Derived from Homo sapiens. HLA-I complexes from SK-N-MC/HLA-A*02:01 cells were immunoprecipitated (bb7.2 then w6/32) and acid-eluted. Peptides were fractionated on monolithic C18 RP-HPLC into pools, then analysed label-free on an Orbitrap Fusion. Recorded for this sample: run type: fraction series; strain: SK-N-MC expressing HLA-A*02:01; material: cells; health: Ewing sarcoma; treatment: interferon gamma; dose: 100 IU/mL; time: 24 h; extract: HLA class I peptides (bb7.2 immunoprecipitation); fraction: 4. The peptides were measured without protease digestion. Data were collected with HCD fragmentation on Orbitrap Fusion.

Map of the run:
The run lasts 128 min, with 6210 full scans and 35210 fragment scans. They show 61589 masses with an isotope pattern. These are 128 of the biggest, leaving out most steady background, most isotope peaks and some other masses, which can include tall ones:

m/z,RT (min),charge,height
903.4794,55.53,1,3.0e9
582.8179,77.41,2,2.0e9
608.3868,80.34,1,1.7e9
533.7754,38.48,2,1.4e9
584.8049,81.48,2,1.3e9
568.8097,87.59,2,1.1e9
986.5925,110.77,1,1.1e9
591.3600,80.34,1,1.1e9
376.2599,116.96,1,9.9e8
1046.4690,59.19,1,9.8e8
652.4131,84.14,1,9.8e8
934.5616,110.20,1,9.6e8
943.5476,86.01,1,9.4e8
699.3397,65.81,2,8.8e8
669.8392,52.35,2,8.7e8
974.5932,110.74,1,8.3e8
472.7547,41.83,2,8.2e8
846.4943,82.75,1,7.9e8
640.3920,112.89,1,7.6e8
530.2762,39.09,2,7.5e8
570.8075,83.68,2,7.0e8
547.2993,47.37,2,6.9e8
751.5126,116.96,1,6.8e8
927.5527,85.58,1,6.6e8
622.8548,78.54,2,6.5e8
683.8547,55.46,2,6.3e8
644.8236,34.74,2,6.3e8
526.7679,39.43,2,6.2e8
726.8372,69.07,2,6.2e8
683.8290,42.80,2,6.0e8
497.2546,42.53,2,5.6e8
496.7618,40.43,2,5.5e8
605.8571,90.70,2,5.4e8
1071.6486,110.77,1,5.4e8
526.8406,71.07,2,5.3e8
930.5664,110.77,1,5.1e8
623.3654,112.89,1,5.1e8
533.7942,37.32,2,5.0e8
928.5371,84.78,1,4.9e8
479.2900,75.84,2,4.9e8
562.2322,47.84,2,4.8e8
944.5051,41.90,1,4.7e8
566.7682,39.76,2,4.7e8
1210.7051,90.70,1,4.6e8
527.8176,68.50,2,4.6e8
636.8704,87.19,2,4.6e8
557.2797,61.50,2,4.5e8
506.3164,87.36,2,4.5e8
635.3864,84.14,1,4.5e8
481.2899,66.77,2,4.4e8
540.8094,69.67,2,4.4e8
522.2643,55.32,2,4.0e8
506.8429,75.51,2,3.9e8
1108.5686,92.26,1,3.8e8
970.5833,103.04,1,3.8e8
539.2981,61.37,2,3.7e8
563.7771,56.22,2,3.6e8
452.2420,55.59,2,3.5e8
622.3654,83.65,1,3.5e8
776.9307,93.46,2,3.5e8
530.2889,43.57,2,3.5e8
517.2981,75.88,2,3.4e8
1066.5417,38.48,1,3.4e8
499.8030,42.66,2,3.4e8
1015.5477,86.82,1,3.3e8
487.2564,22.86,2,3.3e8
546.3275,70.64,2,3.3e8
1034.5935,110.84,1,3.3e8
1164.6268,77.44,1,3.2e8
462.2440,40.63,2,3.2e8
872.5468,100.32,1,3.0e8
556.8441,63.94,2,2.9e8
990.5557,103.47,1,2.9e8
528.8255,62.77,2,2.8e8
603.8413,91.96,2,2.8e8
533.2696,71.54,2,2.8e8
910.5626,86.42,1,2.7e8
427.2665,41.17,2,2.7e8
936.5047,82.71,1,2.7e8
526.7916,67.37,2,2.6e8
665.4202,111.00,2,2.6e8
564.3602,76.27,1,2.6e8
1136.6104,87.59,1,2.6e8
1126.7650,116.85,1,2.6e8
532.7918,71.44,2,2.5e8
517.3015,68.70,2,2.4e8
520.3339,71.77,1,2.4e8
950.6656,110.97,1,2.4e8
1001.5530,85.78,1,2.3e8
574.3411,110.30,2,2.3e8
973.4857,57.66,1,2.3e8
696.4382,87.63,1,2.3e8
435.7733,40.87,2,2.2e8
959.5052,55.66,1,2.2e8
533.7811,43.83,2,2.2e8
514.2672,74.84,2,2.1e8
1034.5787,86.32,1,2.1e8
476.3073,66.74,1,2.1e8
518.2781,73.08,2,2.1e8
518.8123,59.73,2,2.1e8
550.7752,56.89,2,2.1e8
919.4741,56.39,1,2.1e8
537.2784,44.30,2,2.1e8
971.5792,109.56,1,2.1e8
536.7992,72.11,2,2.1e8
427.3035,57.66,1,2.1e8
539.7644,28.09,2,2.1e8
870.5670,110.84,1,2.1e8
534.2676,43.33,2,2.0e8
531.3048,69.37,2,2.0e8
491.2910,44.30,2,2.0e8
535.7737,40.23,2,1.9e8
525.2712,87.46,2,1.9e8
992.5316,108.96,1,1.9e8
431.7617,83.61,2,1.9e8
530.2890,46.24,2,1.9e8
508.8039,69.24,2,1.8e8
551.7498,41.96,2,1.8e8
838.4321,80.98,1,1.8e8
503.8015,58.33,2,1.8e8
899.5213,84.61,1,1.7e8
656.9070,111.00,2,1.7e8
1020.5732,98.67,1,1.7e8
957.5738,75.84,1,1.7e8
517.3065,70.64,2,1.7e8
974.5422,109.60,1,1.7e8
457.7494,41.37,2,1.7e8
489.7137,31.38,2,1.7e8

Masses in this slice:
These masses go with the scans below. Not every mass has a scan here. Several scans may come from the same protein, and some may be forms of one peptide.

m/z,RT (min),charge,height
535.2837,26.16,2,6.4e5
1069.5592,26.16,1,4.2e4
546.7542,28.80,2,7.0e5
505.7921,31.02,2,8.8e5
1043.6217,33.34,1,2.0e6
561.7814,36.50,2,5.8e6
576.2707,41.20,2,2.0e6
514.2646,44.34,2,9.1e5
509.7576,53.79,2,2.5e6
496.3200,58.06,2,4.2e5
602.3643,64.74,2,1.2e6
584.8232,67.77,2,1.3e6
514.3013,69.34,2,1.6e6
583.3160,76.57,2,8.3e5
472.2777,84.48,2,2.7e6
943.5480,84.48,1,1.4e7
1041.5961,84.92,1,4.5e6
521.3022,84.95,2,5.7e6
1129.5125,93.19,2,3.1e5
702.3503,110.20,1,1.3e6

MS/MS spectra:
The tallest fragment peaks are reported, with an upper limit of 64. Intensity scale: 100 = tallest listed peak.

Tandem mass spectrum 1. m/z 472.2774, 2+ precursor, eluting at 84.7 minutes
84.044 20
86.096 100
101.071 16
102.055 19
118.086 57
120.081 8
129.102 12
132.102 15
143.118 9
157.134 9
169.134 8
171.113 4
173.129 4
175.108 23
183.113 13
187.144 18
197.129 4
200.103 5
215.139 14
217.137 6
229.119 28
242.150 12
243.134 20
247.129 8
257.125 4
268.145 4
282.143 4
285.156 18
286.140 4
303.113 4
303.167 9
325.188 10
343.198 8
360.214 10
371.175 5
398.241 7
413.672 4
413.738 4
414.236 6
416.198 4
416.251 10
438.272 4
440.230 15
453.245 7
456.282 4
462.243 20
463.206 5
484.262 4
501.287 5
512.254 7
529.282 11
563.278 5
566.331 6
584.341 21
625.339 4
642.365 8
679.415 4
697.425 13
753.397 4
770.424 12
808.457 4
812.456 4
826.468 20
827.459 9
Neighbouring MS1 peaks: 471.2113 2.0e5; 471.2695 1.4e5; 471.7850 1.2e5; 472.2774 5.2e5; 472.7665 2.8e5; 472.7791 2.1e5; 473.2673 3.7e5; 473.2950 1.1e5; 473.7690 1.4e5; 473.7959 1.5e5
Peak labels:
y1 +V 118.086
y2 +E 247.129
y3 +L 360.214
b2 +TL 215.139
b3 +Q 343.198
b4 +A 414.236
b6 +GI 584.341
b7 +L 697.425
b8 +E 826.468
y2-18 229.119
b2-18 197.129
b3-18 325.188
b5-18 453.245
b6-18 566.331
b7-18 679.415
b8-18 808.457
a2 187.144
int GI-28 143.118
int GI 171.113
int QA 200.103
int LQ 242.150
int LE 243.134
int QAG 257.125
Imm-E-18 84.044
Imm-L/I 86.096
Imm-Q 101.071
Imm-E 102.055
Potential peptides: {"TLQAGILEV": "99%"}
From: Chromodomain-helicase-DNA-binding protein 6 (CHD6, Q8TD26)
Likely also present: LMNGLIQGV/2 at m/z 472.77, with y2 175.108, y3 303.167, b4 416.198, y4 416.251, b5 529.282, b6 642.365, b7 770.424

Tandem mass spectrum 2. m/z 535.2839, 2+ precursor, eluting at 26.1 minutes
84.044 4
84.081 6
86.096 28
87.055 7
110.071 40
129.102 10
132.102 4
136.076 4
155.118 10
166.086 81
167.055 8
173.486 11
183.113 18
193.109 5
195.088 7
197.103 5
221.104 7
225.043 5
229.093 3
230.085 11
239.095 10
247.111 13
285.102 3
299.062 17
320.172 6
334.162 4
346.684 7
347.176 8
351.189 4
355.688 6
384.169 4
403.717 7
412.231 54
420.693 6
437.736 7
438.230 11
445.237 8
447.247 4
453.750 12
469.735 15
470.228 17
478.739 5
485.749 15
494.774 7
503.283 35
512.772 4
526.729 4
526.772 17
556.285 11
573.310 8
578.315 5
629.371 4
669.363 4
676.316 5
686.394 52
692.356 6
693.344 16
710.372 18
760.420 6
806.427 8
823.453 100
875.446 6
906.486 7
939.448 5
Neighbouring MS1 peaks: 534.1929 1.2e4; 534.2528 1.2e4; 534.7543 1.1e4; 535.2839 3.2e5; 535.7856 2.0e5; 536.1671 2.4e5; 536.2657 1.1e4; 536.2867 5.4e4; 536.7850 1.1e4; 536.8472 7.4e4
Peak labels:
y1 +I 132.102
y5 629.371
y6 +G 686.394
y7 +H 823.453
y7^2 412.231
y8^2 +M[Oxidation] 485.749
b2 +VM[Oxidation] 247.111
b3 +H 384.169
b6 +GRL 710.372
b6^2 355.688
b8^2 +NN 469.735
y6-17 669.363
y7-17 806.427
y7-17^2 403.717
y8-64 906.486
y8-64^2 453.750
b2-64 183.113
b3-64 320.172
b6-17 693.344
b6-18^2 346.684
b6-17^2 347.176
b7-64 760.420
precursor-64^2 503.283
precursor-17^2 526.772
int HG 195.088
int NN 229.093
int M[Oxidation]H 285.102
int HGR 351.189
Imm-L/I 86.096
Imm-N 87.055
Imm-H 110.071
Potential peptides: {"VM[Oxidation]HGRLNNI": "99%"}
From: Rabankyrin-5 (ANKFY1, Q9P2R3)

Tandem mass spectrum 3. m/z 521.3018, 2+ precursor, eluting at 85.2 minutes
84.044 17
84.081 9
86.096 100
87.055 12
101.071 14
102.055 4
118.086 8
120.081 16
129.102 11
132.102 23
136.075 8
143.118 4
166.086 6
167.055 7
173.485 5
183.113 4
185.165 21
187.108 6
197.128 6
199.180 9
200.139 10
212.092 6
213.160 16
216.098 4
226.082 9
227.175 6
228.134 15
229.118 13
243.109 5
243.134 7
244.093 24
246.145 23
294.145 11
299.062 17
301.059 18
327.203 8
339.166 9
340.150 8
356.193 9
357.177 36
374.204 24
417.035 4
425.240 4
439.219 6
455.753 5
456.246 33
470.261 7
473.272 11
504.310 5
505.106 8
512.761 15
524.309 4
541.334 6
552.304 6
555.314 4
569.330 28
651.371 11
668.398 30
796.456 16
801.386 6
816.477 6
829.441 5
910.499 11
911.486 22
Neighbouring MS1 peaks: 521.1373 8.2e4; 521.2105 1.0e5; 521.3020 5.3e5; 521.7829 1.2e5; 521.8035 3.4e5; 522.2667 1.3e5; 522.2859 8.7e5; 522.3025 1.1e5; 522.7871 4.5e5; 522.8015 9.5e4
Peak labels:
y1 +L 132.102
y2 +N 246.145
y3 +Q 374.204
y4 +V 473.272
y7 +NEL 829.441
b2 +VL 213.160
b3 +N 327.203
b4 +E 456.246
b5 +L 569.330
b6 +V 668.398
b7 +Q 796.456
b8 +N 910.499
y2-18 228.134
y2-17 229.118
y3-18 356.193
y3-17 357.177
b4-17 439.219
b5-17 552.304
b6-17 651.371
a2 185.165
a5 541.334
int NE-28 216.098
int NE-18 226.082
int QN 243.109
int EL 243.134
int NE 244.093
int LNEL 470.261
Imm-E-18 84.044
Imm-L/I 86.096
Imm-N 87.055
Imm-Q 101.071
Imm-E 102.055
Potential peptides: {"VLNELVQNL": "99%"}
From: Nck-associated protein 1 (NCKAP1, Q9Y2A7)

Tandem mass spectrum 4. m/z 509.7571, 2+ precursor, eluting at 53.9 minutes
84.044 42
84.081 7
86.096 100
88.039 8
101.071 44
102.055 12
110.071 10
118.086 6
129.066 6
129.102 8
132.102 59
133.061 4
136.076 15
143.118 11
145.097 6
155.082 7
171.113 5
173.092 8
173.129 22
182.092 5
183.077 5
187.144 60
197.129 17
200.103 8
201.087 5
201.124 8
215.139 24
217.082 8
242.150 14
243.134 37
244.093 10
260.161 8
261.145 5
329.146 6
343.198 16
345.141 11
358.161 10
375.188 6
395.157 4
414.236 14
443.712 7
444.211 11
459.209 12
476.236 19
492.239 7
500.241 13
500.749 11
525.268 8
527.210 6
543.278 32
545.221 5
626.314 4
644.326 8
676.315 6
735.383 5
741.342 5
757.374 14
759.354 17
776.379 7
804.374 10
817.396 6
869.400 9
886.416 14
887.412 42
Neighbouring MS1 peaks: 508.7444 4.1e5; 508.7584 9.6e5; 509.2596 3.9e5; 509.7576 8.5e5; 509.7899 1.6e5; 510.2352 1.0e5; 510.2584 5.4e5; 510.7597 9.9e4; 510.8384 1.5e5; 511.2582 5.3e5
Peak labels:
y1 +L 132.102
y2 +Q 260.161
y3 +D 375.188
y4 +T 476.236
y6 +AE 676.315
y7 +Q 804.374
b2 +TL 215.139
b3 +Q 343.198
b4 +A 414.236
b5 +E 543.278
b6 +T 644.326
b7 +D 759.354
b8 +Q 887.412
y2-18 242.150
y2-17 243.134
y3-17 358.161
y4-17 459.209
b2-18 197.129
b5-18 525.268
b6-18 626.314
b7-18 741.342
b8-18 869.400
a2 187.144
precursor-18^2 500.749
int AE-28 173.092
int AE-18 183.077
int QA 200.103
int AE 201.087
int TD 217.082
int DQ 244.093
int QAE 329.146
int TDQ 345.141
Imm-E-18 84.044
Imm-L/I 86.096
Imm-D 88.039
Imm-Q 101.071
Imm-E 102.055
Potential peptides: {"TLQAETDQL": "99%"}
From: Protein c-Fos (FOS, P01100)

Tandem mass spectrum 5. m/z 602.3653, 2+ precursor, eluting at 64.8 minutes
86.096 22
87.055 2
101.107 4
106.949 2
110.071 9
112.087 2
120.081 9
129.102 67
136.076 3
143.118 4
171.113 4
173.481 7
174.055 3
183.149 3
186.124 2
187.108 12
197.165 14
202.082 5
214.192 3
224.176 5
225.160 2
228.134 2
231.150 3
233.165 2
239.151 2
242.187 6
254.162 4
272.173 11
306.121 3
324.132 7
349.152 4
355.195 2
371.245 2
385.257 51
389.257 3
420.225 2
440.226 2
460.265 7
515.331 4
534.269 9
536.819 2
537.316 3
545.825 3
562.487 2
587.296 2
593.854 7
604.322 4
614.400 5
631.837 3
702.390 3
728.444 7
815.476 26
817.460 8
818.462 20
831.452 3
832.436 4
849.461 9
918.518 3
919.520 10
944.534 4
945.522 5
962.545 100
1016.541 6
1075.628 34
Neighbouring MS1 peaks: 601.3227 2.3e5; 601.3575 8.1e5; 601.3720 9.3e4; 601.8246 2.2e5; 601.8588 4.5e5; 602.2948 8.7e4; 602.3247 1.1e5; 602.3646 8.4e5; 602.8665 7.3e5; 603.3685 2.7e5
Peak labels:
y4 515.331
y5 +V 614.400
y6 +N 728.444
y7 +S 815.476
y8 +F 962.545
y9 +I 1075.628
b2 +KI 242.187
b3 +F 389.257
b9^2 536.819
y2-18 228.134
y8-18 944.534
y8-17 945.522
b2-18 224.176
b2-17 225.160
b3-18 371.245
a1 101.107
a2 214.192
precursor-17^2 593.854
int SN 202.082
int FSN 349.152
Imm-L/I 86.096
Imm-N 87.055
Imm-R-17 112.087
Imm-F 120.081
b9^2 M+1 537.316
Potential peptides: {"KIFSNVRINL": "99%"}
From: Caveolin-1 (CAV1, Q03135)

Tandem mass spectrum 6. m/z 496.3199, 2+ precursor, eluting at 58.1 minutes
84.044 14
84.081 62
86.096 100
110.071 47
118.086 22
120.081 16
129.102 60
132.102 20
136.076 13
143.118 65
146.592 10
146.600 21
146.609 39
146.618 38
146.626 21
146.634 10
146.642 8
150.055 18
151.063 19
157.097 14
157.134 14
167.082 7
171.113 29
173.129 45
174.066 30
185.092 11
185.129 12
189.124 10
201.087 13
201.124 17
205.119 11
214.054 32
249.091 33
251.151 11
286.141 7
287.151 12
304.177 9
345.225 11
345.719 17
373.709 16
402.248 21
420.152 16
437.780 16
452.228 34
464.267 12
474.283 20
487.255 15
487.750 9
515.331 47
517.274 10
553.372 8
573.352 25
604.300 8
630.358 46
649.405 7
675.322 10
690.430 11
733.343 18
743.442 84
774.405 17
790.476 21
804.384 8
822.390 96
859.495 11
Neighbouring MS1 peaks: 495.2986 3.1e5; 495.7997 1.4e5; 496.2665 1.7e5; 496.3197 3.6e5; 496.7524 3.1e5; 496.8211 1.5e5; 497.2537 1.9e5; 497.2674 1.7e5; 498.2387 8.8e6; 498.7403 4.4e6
Peak labels:
y1 +V 118.086
y2 +A 189.124
y6 649.405
b5 553.372
b6 +H 690.430
b6^2 345.719
b8^2 +LA 437.780
y2-18 171.113
Imm-K-17 84.081
Imm-L/I 86.096
Imm-H 110.071
Potential peptides: {"KLTPLHLAV": "99%"}
From: Rabankyrin-5 (ANKFY1, Q9P2R3)
Likely also present: TM[Oxidation]LDGLGRI/2 at m/z 496.27, with y1 132.102, b2 249.091, y3 345.225, y5 515.331, y6 630.358, y7 743.442

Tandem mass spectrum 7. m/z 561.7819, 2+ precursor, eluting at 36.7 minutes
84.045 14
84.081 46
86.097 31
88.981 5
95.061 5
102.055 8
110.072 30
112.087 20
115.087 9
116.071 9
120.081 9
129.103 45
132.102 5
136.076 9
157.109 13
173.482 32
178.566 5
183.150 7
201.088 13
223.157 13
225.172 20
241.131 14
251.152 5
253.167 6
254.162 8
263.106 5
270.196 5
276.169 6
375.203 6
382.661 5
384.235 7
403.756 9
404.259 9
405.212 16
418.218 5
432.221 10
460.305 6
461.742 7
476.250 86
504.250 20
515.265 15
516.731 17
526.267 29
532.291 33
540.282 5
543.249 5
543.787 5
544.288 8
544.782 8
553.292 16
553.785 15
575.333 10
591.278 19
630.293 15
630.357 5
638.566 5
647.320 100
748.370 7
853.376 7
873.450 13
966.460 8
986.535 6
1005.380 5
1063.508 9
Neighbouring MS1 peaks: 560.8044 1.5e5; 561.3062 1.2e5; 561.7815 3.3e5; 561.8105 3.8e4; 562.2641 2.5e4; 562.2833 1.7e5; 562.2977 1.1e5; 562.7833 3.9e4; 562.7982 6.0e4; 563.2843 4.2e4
Peak labels:
y3 +REA 375.203
y4 +T 476.250
y5 +D 591.278
y7 +FD 853.376
y8 +L 966.460
b2 +RL 270.196
b4 +FD 532.291
b5 +D 647.320
b6 +T 748.370
y2-18 201.088
b2-17 253.167
b4-17 515.265
b5-17 630.293
Imm-E-18 84.045
Imm-L/I 86.097
Imm-E 102.055
Imm-R-17 112.087
Imm-F 120.081
Potential peptides: {"RLFDDTREA": "99%"}
From: Rab3 GTPase-activating protein catalytic subunit (RAB3GAP1, Q15042)

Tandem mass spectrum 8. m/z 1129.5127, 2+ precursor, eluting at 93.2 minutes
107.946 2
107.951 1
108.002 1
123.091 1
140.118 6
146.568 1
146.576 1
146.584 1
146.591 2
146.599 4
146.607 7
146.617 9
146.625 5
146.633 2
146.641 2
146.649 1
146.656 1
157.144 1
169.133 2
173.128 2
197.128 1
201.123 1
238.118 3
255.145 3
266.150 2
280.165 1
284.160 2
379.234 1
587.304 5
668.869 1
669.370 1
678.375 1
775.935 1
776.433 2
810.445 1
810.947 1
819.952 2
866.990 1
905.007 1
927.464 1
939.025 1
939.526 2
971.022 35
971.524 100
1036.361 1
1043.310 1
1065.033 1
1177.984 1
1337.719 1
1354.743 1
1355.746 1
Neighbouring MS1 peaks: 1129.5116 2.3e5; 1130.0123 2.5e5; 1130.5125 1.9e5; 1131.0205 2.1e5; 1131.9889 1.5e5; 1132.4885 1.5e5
Peak labels: none
Potential peptides: no confident match

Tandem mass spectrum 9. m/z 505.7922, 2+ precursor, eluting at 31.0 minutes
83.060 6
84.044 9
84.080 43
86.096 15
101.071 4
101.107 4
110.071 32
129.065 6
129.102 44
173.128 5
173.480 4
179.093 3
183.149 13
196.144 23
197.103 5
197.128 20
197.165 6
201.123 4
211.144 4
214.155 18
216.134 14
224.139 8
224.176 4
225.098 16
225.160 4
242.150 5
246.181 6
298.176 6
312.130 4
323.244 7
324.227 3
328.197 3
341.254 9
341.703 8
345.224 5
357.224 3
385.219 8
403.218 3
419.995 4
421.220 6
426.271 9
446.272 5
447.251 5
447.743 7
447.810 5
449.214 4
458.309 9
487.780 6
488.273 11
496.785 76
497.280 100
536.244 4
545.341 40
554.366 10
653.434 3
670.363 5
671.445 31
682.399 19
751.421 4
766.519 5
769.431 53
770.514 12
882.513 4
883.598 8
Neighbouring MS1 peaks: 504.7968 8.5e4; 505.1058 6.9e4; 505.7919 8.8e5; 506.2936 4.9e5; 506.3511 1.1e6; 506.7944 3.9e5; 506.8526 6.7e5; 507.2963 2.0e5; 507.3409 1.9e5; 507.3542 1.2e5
Peak labels:
y3 +RAV 345.224
y4 +L 458.309
y5 +S 545.341
y6 +H 682.399
y6^2 341.703
y7 +S 769.431
y7^2 385.219
y8 +L 882.513
b2 +QL 242.150
b8^2 447.251
y3-17 328.197
y7-18 751.421
b2-18 224.139
b4-17 449.214
b5-17 536.244
b7-17^2 403.218
a1 101.071
a2 214.155
precursor-18^2 496.785
precursor-17^2 497.280
int LS-28 173.128
int SH-28 197.103
int LS 201.123
int SH 225.098
int SHS 312.130
int SLR 357.224
Imm-Q-17 84.044
Imm-L/I 86.096
Imm-H 110.071
Potential peptides: {"QLSHSLRAV": "99%"}
From: Protein BEX1 (BEX1, Q9HBH7) (or a close relative)
Likely also present: KLVPLSKKV/2 at m/z 506.35, with y2 246.181, b3 341.254, y6 671.445, b7 766.519, y7 770.514, y8 883.598

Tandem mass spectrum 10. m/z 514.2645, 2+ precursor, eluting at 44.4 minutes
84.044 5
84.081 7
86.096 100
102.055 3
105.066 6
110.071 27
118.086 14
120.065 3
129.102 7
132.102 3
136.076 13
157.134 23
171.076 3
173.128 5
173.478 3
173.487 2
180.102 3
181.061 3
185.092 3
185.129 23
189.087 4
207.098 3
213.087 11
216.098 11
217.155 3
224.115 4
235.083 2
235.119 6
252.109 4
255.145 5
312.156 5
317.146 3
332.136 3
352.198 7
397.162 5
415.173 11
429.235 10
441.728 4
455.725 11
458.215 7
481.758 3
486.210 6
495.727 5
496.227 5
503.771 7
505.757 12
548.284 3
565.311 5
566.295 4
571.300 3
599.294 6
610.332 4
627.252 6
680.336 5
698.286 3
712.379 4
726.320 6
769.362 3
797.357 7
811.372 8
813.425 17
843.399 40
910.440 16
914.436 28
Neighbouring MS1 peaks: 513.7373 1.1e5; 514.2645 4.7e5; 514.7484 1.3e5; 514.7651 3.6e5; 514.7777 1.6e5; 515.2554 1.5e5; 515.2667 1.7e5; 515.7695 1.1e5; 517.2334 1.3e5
Peak labels:
y1 +V 118.086
y2 +V 217.155
y4 +PD 429.235
y5 +H 566.295
y6 +N 680.336
y7 +Y 843.399
y8 +A 914.436
b2 +IA 185.129
b5 +YNH 599.294
b7 +PD 811.372
b8 +V 910.440
b8^2 455.725
y5-18 548.284
a2 157.134
a5 571.300
int PD-28 185.092
int PD 213.087
int NH-28 224.115
int HP 235.119
int NH 252.109
int PDV 312.156
int YNH 415.173
int AYNH 486.210
Imm-L/I 86.096
Imm-H 110.071
Imm-Y 136.076
Potential peptides: {"IAYNHPDVV": "99%"}
From: Rabankyrin-5 (ANKFY1, Q9P2R3)

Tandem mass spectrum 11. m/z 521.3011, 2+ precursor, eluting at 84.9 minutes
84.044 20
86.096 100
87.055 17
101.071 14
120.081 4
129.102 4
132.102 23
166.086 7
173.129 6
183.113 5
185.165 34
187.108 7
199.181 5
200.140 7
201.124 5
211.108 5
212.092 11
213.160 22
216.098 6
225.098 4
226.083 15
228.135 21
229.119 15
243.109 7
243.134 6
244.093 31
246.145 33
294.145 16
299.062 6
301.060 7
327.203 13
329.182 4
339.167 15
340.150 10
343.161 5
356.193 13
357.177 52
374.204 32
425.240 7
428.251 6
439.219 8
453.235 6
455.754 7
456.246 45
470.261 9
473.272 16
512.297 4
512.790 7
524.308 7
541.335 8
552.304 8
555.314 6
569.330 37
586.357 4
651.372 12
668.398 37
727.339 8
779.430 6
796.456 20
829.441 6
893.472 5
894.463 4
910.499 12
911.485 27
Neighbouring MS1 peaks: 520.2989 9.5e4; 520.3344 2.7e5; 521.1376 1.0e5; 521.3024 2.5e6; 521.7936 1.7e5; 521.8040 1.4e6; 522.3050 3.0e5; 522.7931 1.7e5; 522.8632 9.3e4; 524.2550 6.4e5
Same precursor as scan 3 and at about the same time. Recurring here: scan 3's b6, b7, b8, y1, y2, y3, y4 and y7.
Peak labels:
y1 +L 132.102
y2 +N 246.145
y3 +Q 374.204
y4 +V 473.272
y5 +L 586.357
y7 +NE 829.441
b2 +VL 213.160
b3 +N 327.203
b4 +E 456.246
b5 +L 569.330
b6 +V 668.398
b7 +Q 796.456
b8 +N 910.499
y2-18 228.135
y2-17 229.119
y3-18 356.193
y3-17 357.177
b4-17 439.219
b5-17 552.304
b6-17 651.372
b7-17 779.430
b8-17 893.472
a2 185.165
a4 428.251
a5 541.335
precursor-18^2 512.297
precursor-17^2 512.790
int NE-28 216.098
int NE-18 226.083
int QN 243.109
int EL 243.134
int NE 244.093
int LNEL 470.261
Imm-E-18 84.044
Imm-L/I 86.096
Imm-N 87.055
Imm-Q 101.071
Potential peptides: {"VLNELVQNL": "99%"}
From: Nck-associated protein 1 (NCKAP1, Q9Y2A7)

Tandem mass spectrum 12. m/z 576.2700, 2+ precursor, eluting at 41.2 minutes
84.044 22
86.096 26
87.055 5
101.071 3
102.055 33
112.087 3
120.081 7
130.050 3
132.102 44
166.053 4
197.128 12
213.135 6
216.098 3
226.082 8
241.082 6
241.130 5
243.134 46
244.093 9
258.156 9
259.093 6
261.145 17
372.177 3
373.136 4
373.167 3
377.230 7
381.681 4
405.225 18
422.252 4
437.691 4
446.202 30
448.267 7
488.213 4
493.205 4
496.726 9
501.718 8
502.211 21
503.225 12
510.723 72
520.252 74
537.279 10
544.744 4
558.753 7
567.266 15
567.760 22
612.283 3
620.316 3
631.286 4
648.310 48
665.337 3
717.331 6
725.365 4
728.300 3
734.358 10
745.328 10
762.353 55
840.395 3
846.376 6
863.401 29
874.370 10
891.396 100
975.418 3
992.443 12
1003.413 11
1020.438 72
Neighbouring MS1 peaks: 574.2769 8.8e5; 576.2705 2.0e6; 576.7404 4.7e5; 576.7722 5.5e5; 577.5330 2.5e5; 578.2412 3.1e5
Peak labels:
y1 +L 132.102
y2 +E 261.145
b2 +RT 258.156
b3 +F 405.225
b4 +D 520.252
b5 +Q 648.310
b6 +N 762.353
b6^2 381.681
b7 +E 891.396
b7^2 446.202
b8 +E 1020.438
b8^2 510.723
y2-18 243.134
y3-18 372.177
b2-17 241.130
b4-17 503.225
b5-17 631.286
b6-17 745.328
b6-17^2 373.167
b7-17 874.370
b7-17^2 437.691
b8-17 1003.413
b8-18^2 501.718
b8-17^2 502.211
a3 377.230
a5 620.316
a6 734.358
a7 863.401
a8 992.443
precursor-18^2 567.266
precursor-17^2 567.760
int DQ-28 216.098
int EE-18 241.082
int DQ 244.093
int EE 259.093
int NEE 373.136
Imm-E-18 84.044
Imm-L/I 86.096
Imm-N 87.055
Imm-Q 101.071
Imm-E 102.055
Imm-R-17 112.087
Imm-F 120.081
Potential peptides: {"RTFDQNEEL": "99%"}
From: Zinc finger protein ZPR1 (ZPR1, O75312)

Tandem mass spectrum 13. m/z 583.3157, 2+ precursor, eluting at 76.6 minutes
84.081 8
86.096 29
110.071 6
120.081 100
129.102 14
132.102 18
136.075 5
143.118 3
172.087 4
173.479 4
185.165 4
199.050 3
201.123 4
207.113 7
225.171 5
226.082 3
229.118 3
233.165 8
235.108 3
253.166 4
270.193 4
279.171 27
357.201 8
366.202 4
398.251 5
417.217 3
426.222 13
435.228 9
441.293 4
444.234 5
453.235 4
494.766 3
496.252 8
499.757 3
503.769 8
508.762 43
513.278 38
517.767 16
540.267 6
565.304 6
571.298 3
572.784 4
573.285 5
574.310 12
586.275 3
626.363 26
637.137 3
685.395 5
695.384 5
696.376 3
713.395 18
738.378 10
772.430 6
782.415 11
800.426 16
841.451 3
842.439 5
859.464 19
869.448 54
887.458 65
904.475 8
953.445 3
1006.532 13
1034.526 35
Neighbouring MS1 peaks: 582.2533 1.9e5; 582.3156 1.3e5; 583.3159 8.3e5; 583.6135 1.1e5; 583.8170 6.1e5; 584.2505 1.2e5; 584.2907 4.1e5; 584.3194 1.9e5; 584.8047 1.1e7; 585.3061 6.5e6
Peak labels:
y1 +L 132.102
y2 +F 279.171
y3 +S 366.202
y4 +S 453.235
y5 +S 540.267
b2 +RL 270.193
b3 +Q 398.251
b4 +D 513.278
b5 +L 626.363
b6 +S 713.395
b6^2 357.201
b7 +S 800.426
b8 +S 887.458
b8^2 444.234
b9 +F 1034.526
b9^2 517.767
y4-18 435.228
b2-17 253.166
b4-17 496.252
b6-18 695.384
b7-18 782.415
b8-18 869.448
b9-18^2 508.762
a6 685.395
a7 772.430
a8 859.464
a9 1006.532
precursor-18^2 574.310
int LS 201.123
int SF-28 207.113
int DL 229.118
int SF 235.108
Imm-L/I 86.096
Imm-F 120.081
Potential peptides: {"RLQDLSSSFL": "99%"}
From: Nucleolar protein 9 (NOP9, Q86U38)

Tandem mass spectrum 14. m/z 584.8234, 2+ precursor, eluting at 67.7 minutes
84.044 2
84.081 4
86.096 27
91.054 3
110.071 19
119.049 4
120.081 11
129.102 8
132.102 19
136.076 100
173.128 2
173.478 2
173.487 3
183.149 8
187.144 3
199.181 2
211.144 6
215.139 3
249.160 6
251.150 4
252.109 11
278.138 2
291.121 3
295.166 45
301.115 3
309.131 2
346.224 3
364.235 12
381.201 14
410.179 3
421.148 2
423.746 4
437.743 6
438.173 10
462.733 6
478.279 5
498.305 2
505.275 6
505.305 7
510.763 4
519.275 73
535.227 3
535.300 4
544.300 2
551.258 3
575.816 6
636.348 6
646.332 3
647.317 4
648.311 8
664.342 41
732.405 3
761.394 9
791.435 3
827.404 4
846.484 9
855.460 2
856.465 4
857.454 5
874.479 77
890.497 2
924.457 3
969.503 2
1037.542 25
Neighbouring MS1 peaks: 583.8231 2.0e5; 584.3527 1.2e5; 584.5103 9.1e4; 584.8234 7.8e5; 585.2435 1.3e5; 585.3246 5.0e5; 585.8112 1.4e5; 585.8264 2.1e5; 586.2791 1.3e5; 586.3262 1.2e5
Peak labels:
y1 +I 132.102
y2 +Y 295.166
y4 +PL 505.305
b3 +LLH 364.235
b4 +N 478.279
b5 +G 535.300
b6 +E 664.342
b7 +P 761.394
b7^2 381.201
b8 +L 874.479
b8^2 437.743
b9 +Y 1037.542
b9^2 519.275
y8-18 924.457
y8-18^2 462.733
b3-18 346.224
b6-18 646.332
b6-17 647.317
b8-18 856.465
b8-17 857.454
b9-17^2 510.763
a2 199.181
a6 636.348
a8 846.484
precursor-18^2 575.816
int PL-28 183.149
int PL 211.144
int LH 251.150
int HN 252.109
int NGE 301.115
int HNG 309.131
int HNGE 438.173
Imm-E-18 84.044
Imm-L/I 86.096
Imm-H 110.071
Imm-Y 136.076
Potential peptides: {"LLHNGEPLYI": "99%"}
From: Rab3 GTPase-activating protein catalytic subunit (RAB3GAP1, Q15042)

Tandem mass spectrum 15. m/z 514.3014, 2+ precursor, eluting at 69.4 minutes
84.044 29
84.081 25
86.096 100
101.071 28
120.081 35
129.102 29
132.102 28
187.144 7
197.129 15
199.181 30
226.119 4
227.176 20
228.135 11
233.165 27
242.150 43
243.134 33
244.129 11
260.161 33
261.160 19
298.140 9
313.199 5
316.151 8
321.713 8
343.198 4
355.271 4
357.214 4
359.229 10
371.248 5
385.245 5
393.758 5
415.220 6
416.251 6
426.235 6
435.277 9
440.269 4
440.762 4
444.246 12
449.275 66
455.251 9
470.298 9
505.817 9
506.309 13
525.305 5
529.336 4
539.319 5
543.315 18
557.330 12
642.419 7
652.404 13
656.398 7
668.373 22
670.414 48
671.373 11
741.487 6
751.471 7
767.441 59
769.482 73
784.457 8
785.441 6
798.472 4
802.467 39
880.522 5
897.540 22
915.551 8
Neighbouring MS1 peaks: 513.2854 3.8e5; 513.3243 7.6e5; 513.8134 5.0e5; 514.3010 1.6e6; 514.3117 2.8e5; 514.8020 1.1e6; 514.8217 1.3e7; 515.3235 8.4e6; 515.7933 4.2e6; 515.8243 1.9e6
Peak labels:
y1 +L 132.102
y4 +PPE 455.251
y6 +GR 668.373
y8 +LV 880.522
y8^2 440.762
b2 +FL 261.160
b6 670.414
y2-18 243.134
a2 233.165
int VGR 313.199
Imm-E-18 84.044
Imm-L/I 86.096
Imm-F 120.081
Potential peptides: {"FLVGRPPEL": "99%"}
From: L-fucose kinase (FCSK, Q8N0W3)
Likely also present: LLKDSIVQL/2 at m/z 514.82, with b2 227.176, y2 260.161, b3 355.271, y3 359.229, b4 470.298, b5 557.330, b7 769.482, y7 802.467, b8 897.540, y8 915.551

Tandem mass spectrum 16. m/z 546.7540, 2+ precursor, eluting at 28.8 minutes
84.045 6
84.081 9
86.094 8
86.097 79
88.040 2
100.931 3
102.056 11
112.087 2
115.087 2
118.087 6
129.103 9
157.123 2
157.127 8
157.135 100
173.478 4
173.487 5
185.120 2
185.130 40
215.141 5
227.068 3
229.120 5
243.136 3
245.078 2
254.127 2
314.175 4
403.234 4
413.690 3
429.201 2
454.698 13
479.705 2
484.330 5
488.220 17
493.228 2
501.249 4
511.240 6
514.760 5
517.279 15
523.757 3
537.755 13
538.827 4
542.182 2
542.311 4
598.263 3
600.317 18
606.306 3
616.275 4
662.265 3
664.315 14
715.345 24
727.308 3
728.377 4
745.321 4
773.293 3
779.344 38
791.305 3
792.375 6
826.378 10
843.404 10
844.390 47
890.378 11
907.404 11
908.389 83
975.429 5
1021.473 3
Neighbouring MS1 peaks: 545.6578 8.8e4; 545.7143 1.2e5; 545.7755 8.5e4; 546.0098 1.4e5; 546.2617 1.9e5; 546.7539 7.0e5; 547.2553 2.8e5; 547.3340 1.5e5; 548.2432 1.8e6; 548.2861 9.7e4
Peak labels:
y1 +V 118.087
y3 +RE 403.234
y4 +N 517.279
y5 +M[Oxidation] 664.315
y6 +D 779.344
y7 +E 908.389
y7^2 454.698
y8 +L 1021.473
y8^2 511.240
b2 +AL 185.130
b3 +E 314.175
b4 +D 429.201
b8 975.429
b8^2 488.220
y2-18 229.120
y5-64 600.317
y6-64 715.345
y7-64 844.390
y7-18 890.378
b8-17^2 479.705
a2 157.135
precursor-64^2 514.760
precursor-18^2 537.755
int LE-28 215.141
int ED-18 227.068
int LE 243.136
int ED 245.078
Imm-E-18 84.045
Imm-L/I 86.097
Imm-D 88.040
Imm-E 102.056
Imm-R-17 112.087
Potential peptides: {"ALEDM[Oxidation]NREV": "99%"}
From: Zinc finger protein ZPR1 (ZPR1, O75312)

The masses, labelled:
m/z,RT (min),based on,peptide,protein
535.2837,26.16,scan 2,VM[Oxidation]HGRLNNI,ANKFY1
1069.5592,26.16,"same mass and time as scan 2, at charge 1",VM[Oxidation]HGRLNNI,ANKFY1
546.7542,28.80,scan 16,ALEDM[Oxidation]NREV,ZPR1
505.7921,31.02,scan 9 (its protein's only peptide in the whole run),QLSHSLRAV,BEX1 (or a close relative) (rests on one peptide)
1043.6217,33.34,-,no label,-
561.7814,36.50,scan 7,RLFDDTREA,RAB3GAP1
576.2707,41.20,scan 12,RTFDQNEEL,ZPR1
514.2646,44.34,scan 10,IAYNHPDVV,ANKFY1
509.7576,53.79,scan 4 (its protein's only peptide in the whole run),TLQAETDQL,FOS (rests on one peptide)
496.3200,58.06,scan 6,KLTPLHLAV,ANKFY1
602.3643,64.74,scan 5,KIFSNVRINL,CAV1
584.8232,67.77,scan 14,LLHNGEPLYI,RAB3GAP1
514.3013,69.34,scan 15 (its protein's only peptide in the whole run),FLVGRPPEL,FCSK (rests on one peptide)
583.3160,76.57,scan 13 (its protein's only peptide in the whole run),RLQDLSSSFL,NOP9 (rests on one peptide)
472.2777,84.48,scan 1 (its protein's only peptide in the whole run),TLQAGILEV,CHD6 (rests on one peptide)
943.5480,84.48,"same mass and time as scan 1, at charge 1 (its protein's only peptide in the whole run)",TLQAGILEV,CHD6 (rests on one peptide)
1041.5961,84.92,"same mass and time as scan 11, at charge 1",VLNELVQNL,NCKAP1
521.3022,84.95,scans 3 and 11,VLNELVQNL,NCKAP1
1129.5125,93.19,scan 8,no label,-
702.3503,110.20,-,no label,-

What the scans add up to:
- Scans 2, 6 and 10: 3 peptides of Rabankyrin-5 (ANKFY1, Q9P2R3). These scans cover residues 551-559, 906-914 and 980-988 of its 1169 residues.
- Scans 7 and 14: 2 peptides of Rab3 GTPase-activating protein catalytic subunit (RAB3GAP1, Q15042). These scans cover residues 628-637 and 753-761 of its 981 residues.
- Scans 12 and 16: 2 peptides of Zinc finger protein ZPR1 (ZPR1, O75312). These scans cover residues 109-117 and 433-441 of its 459 residues.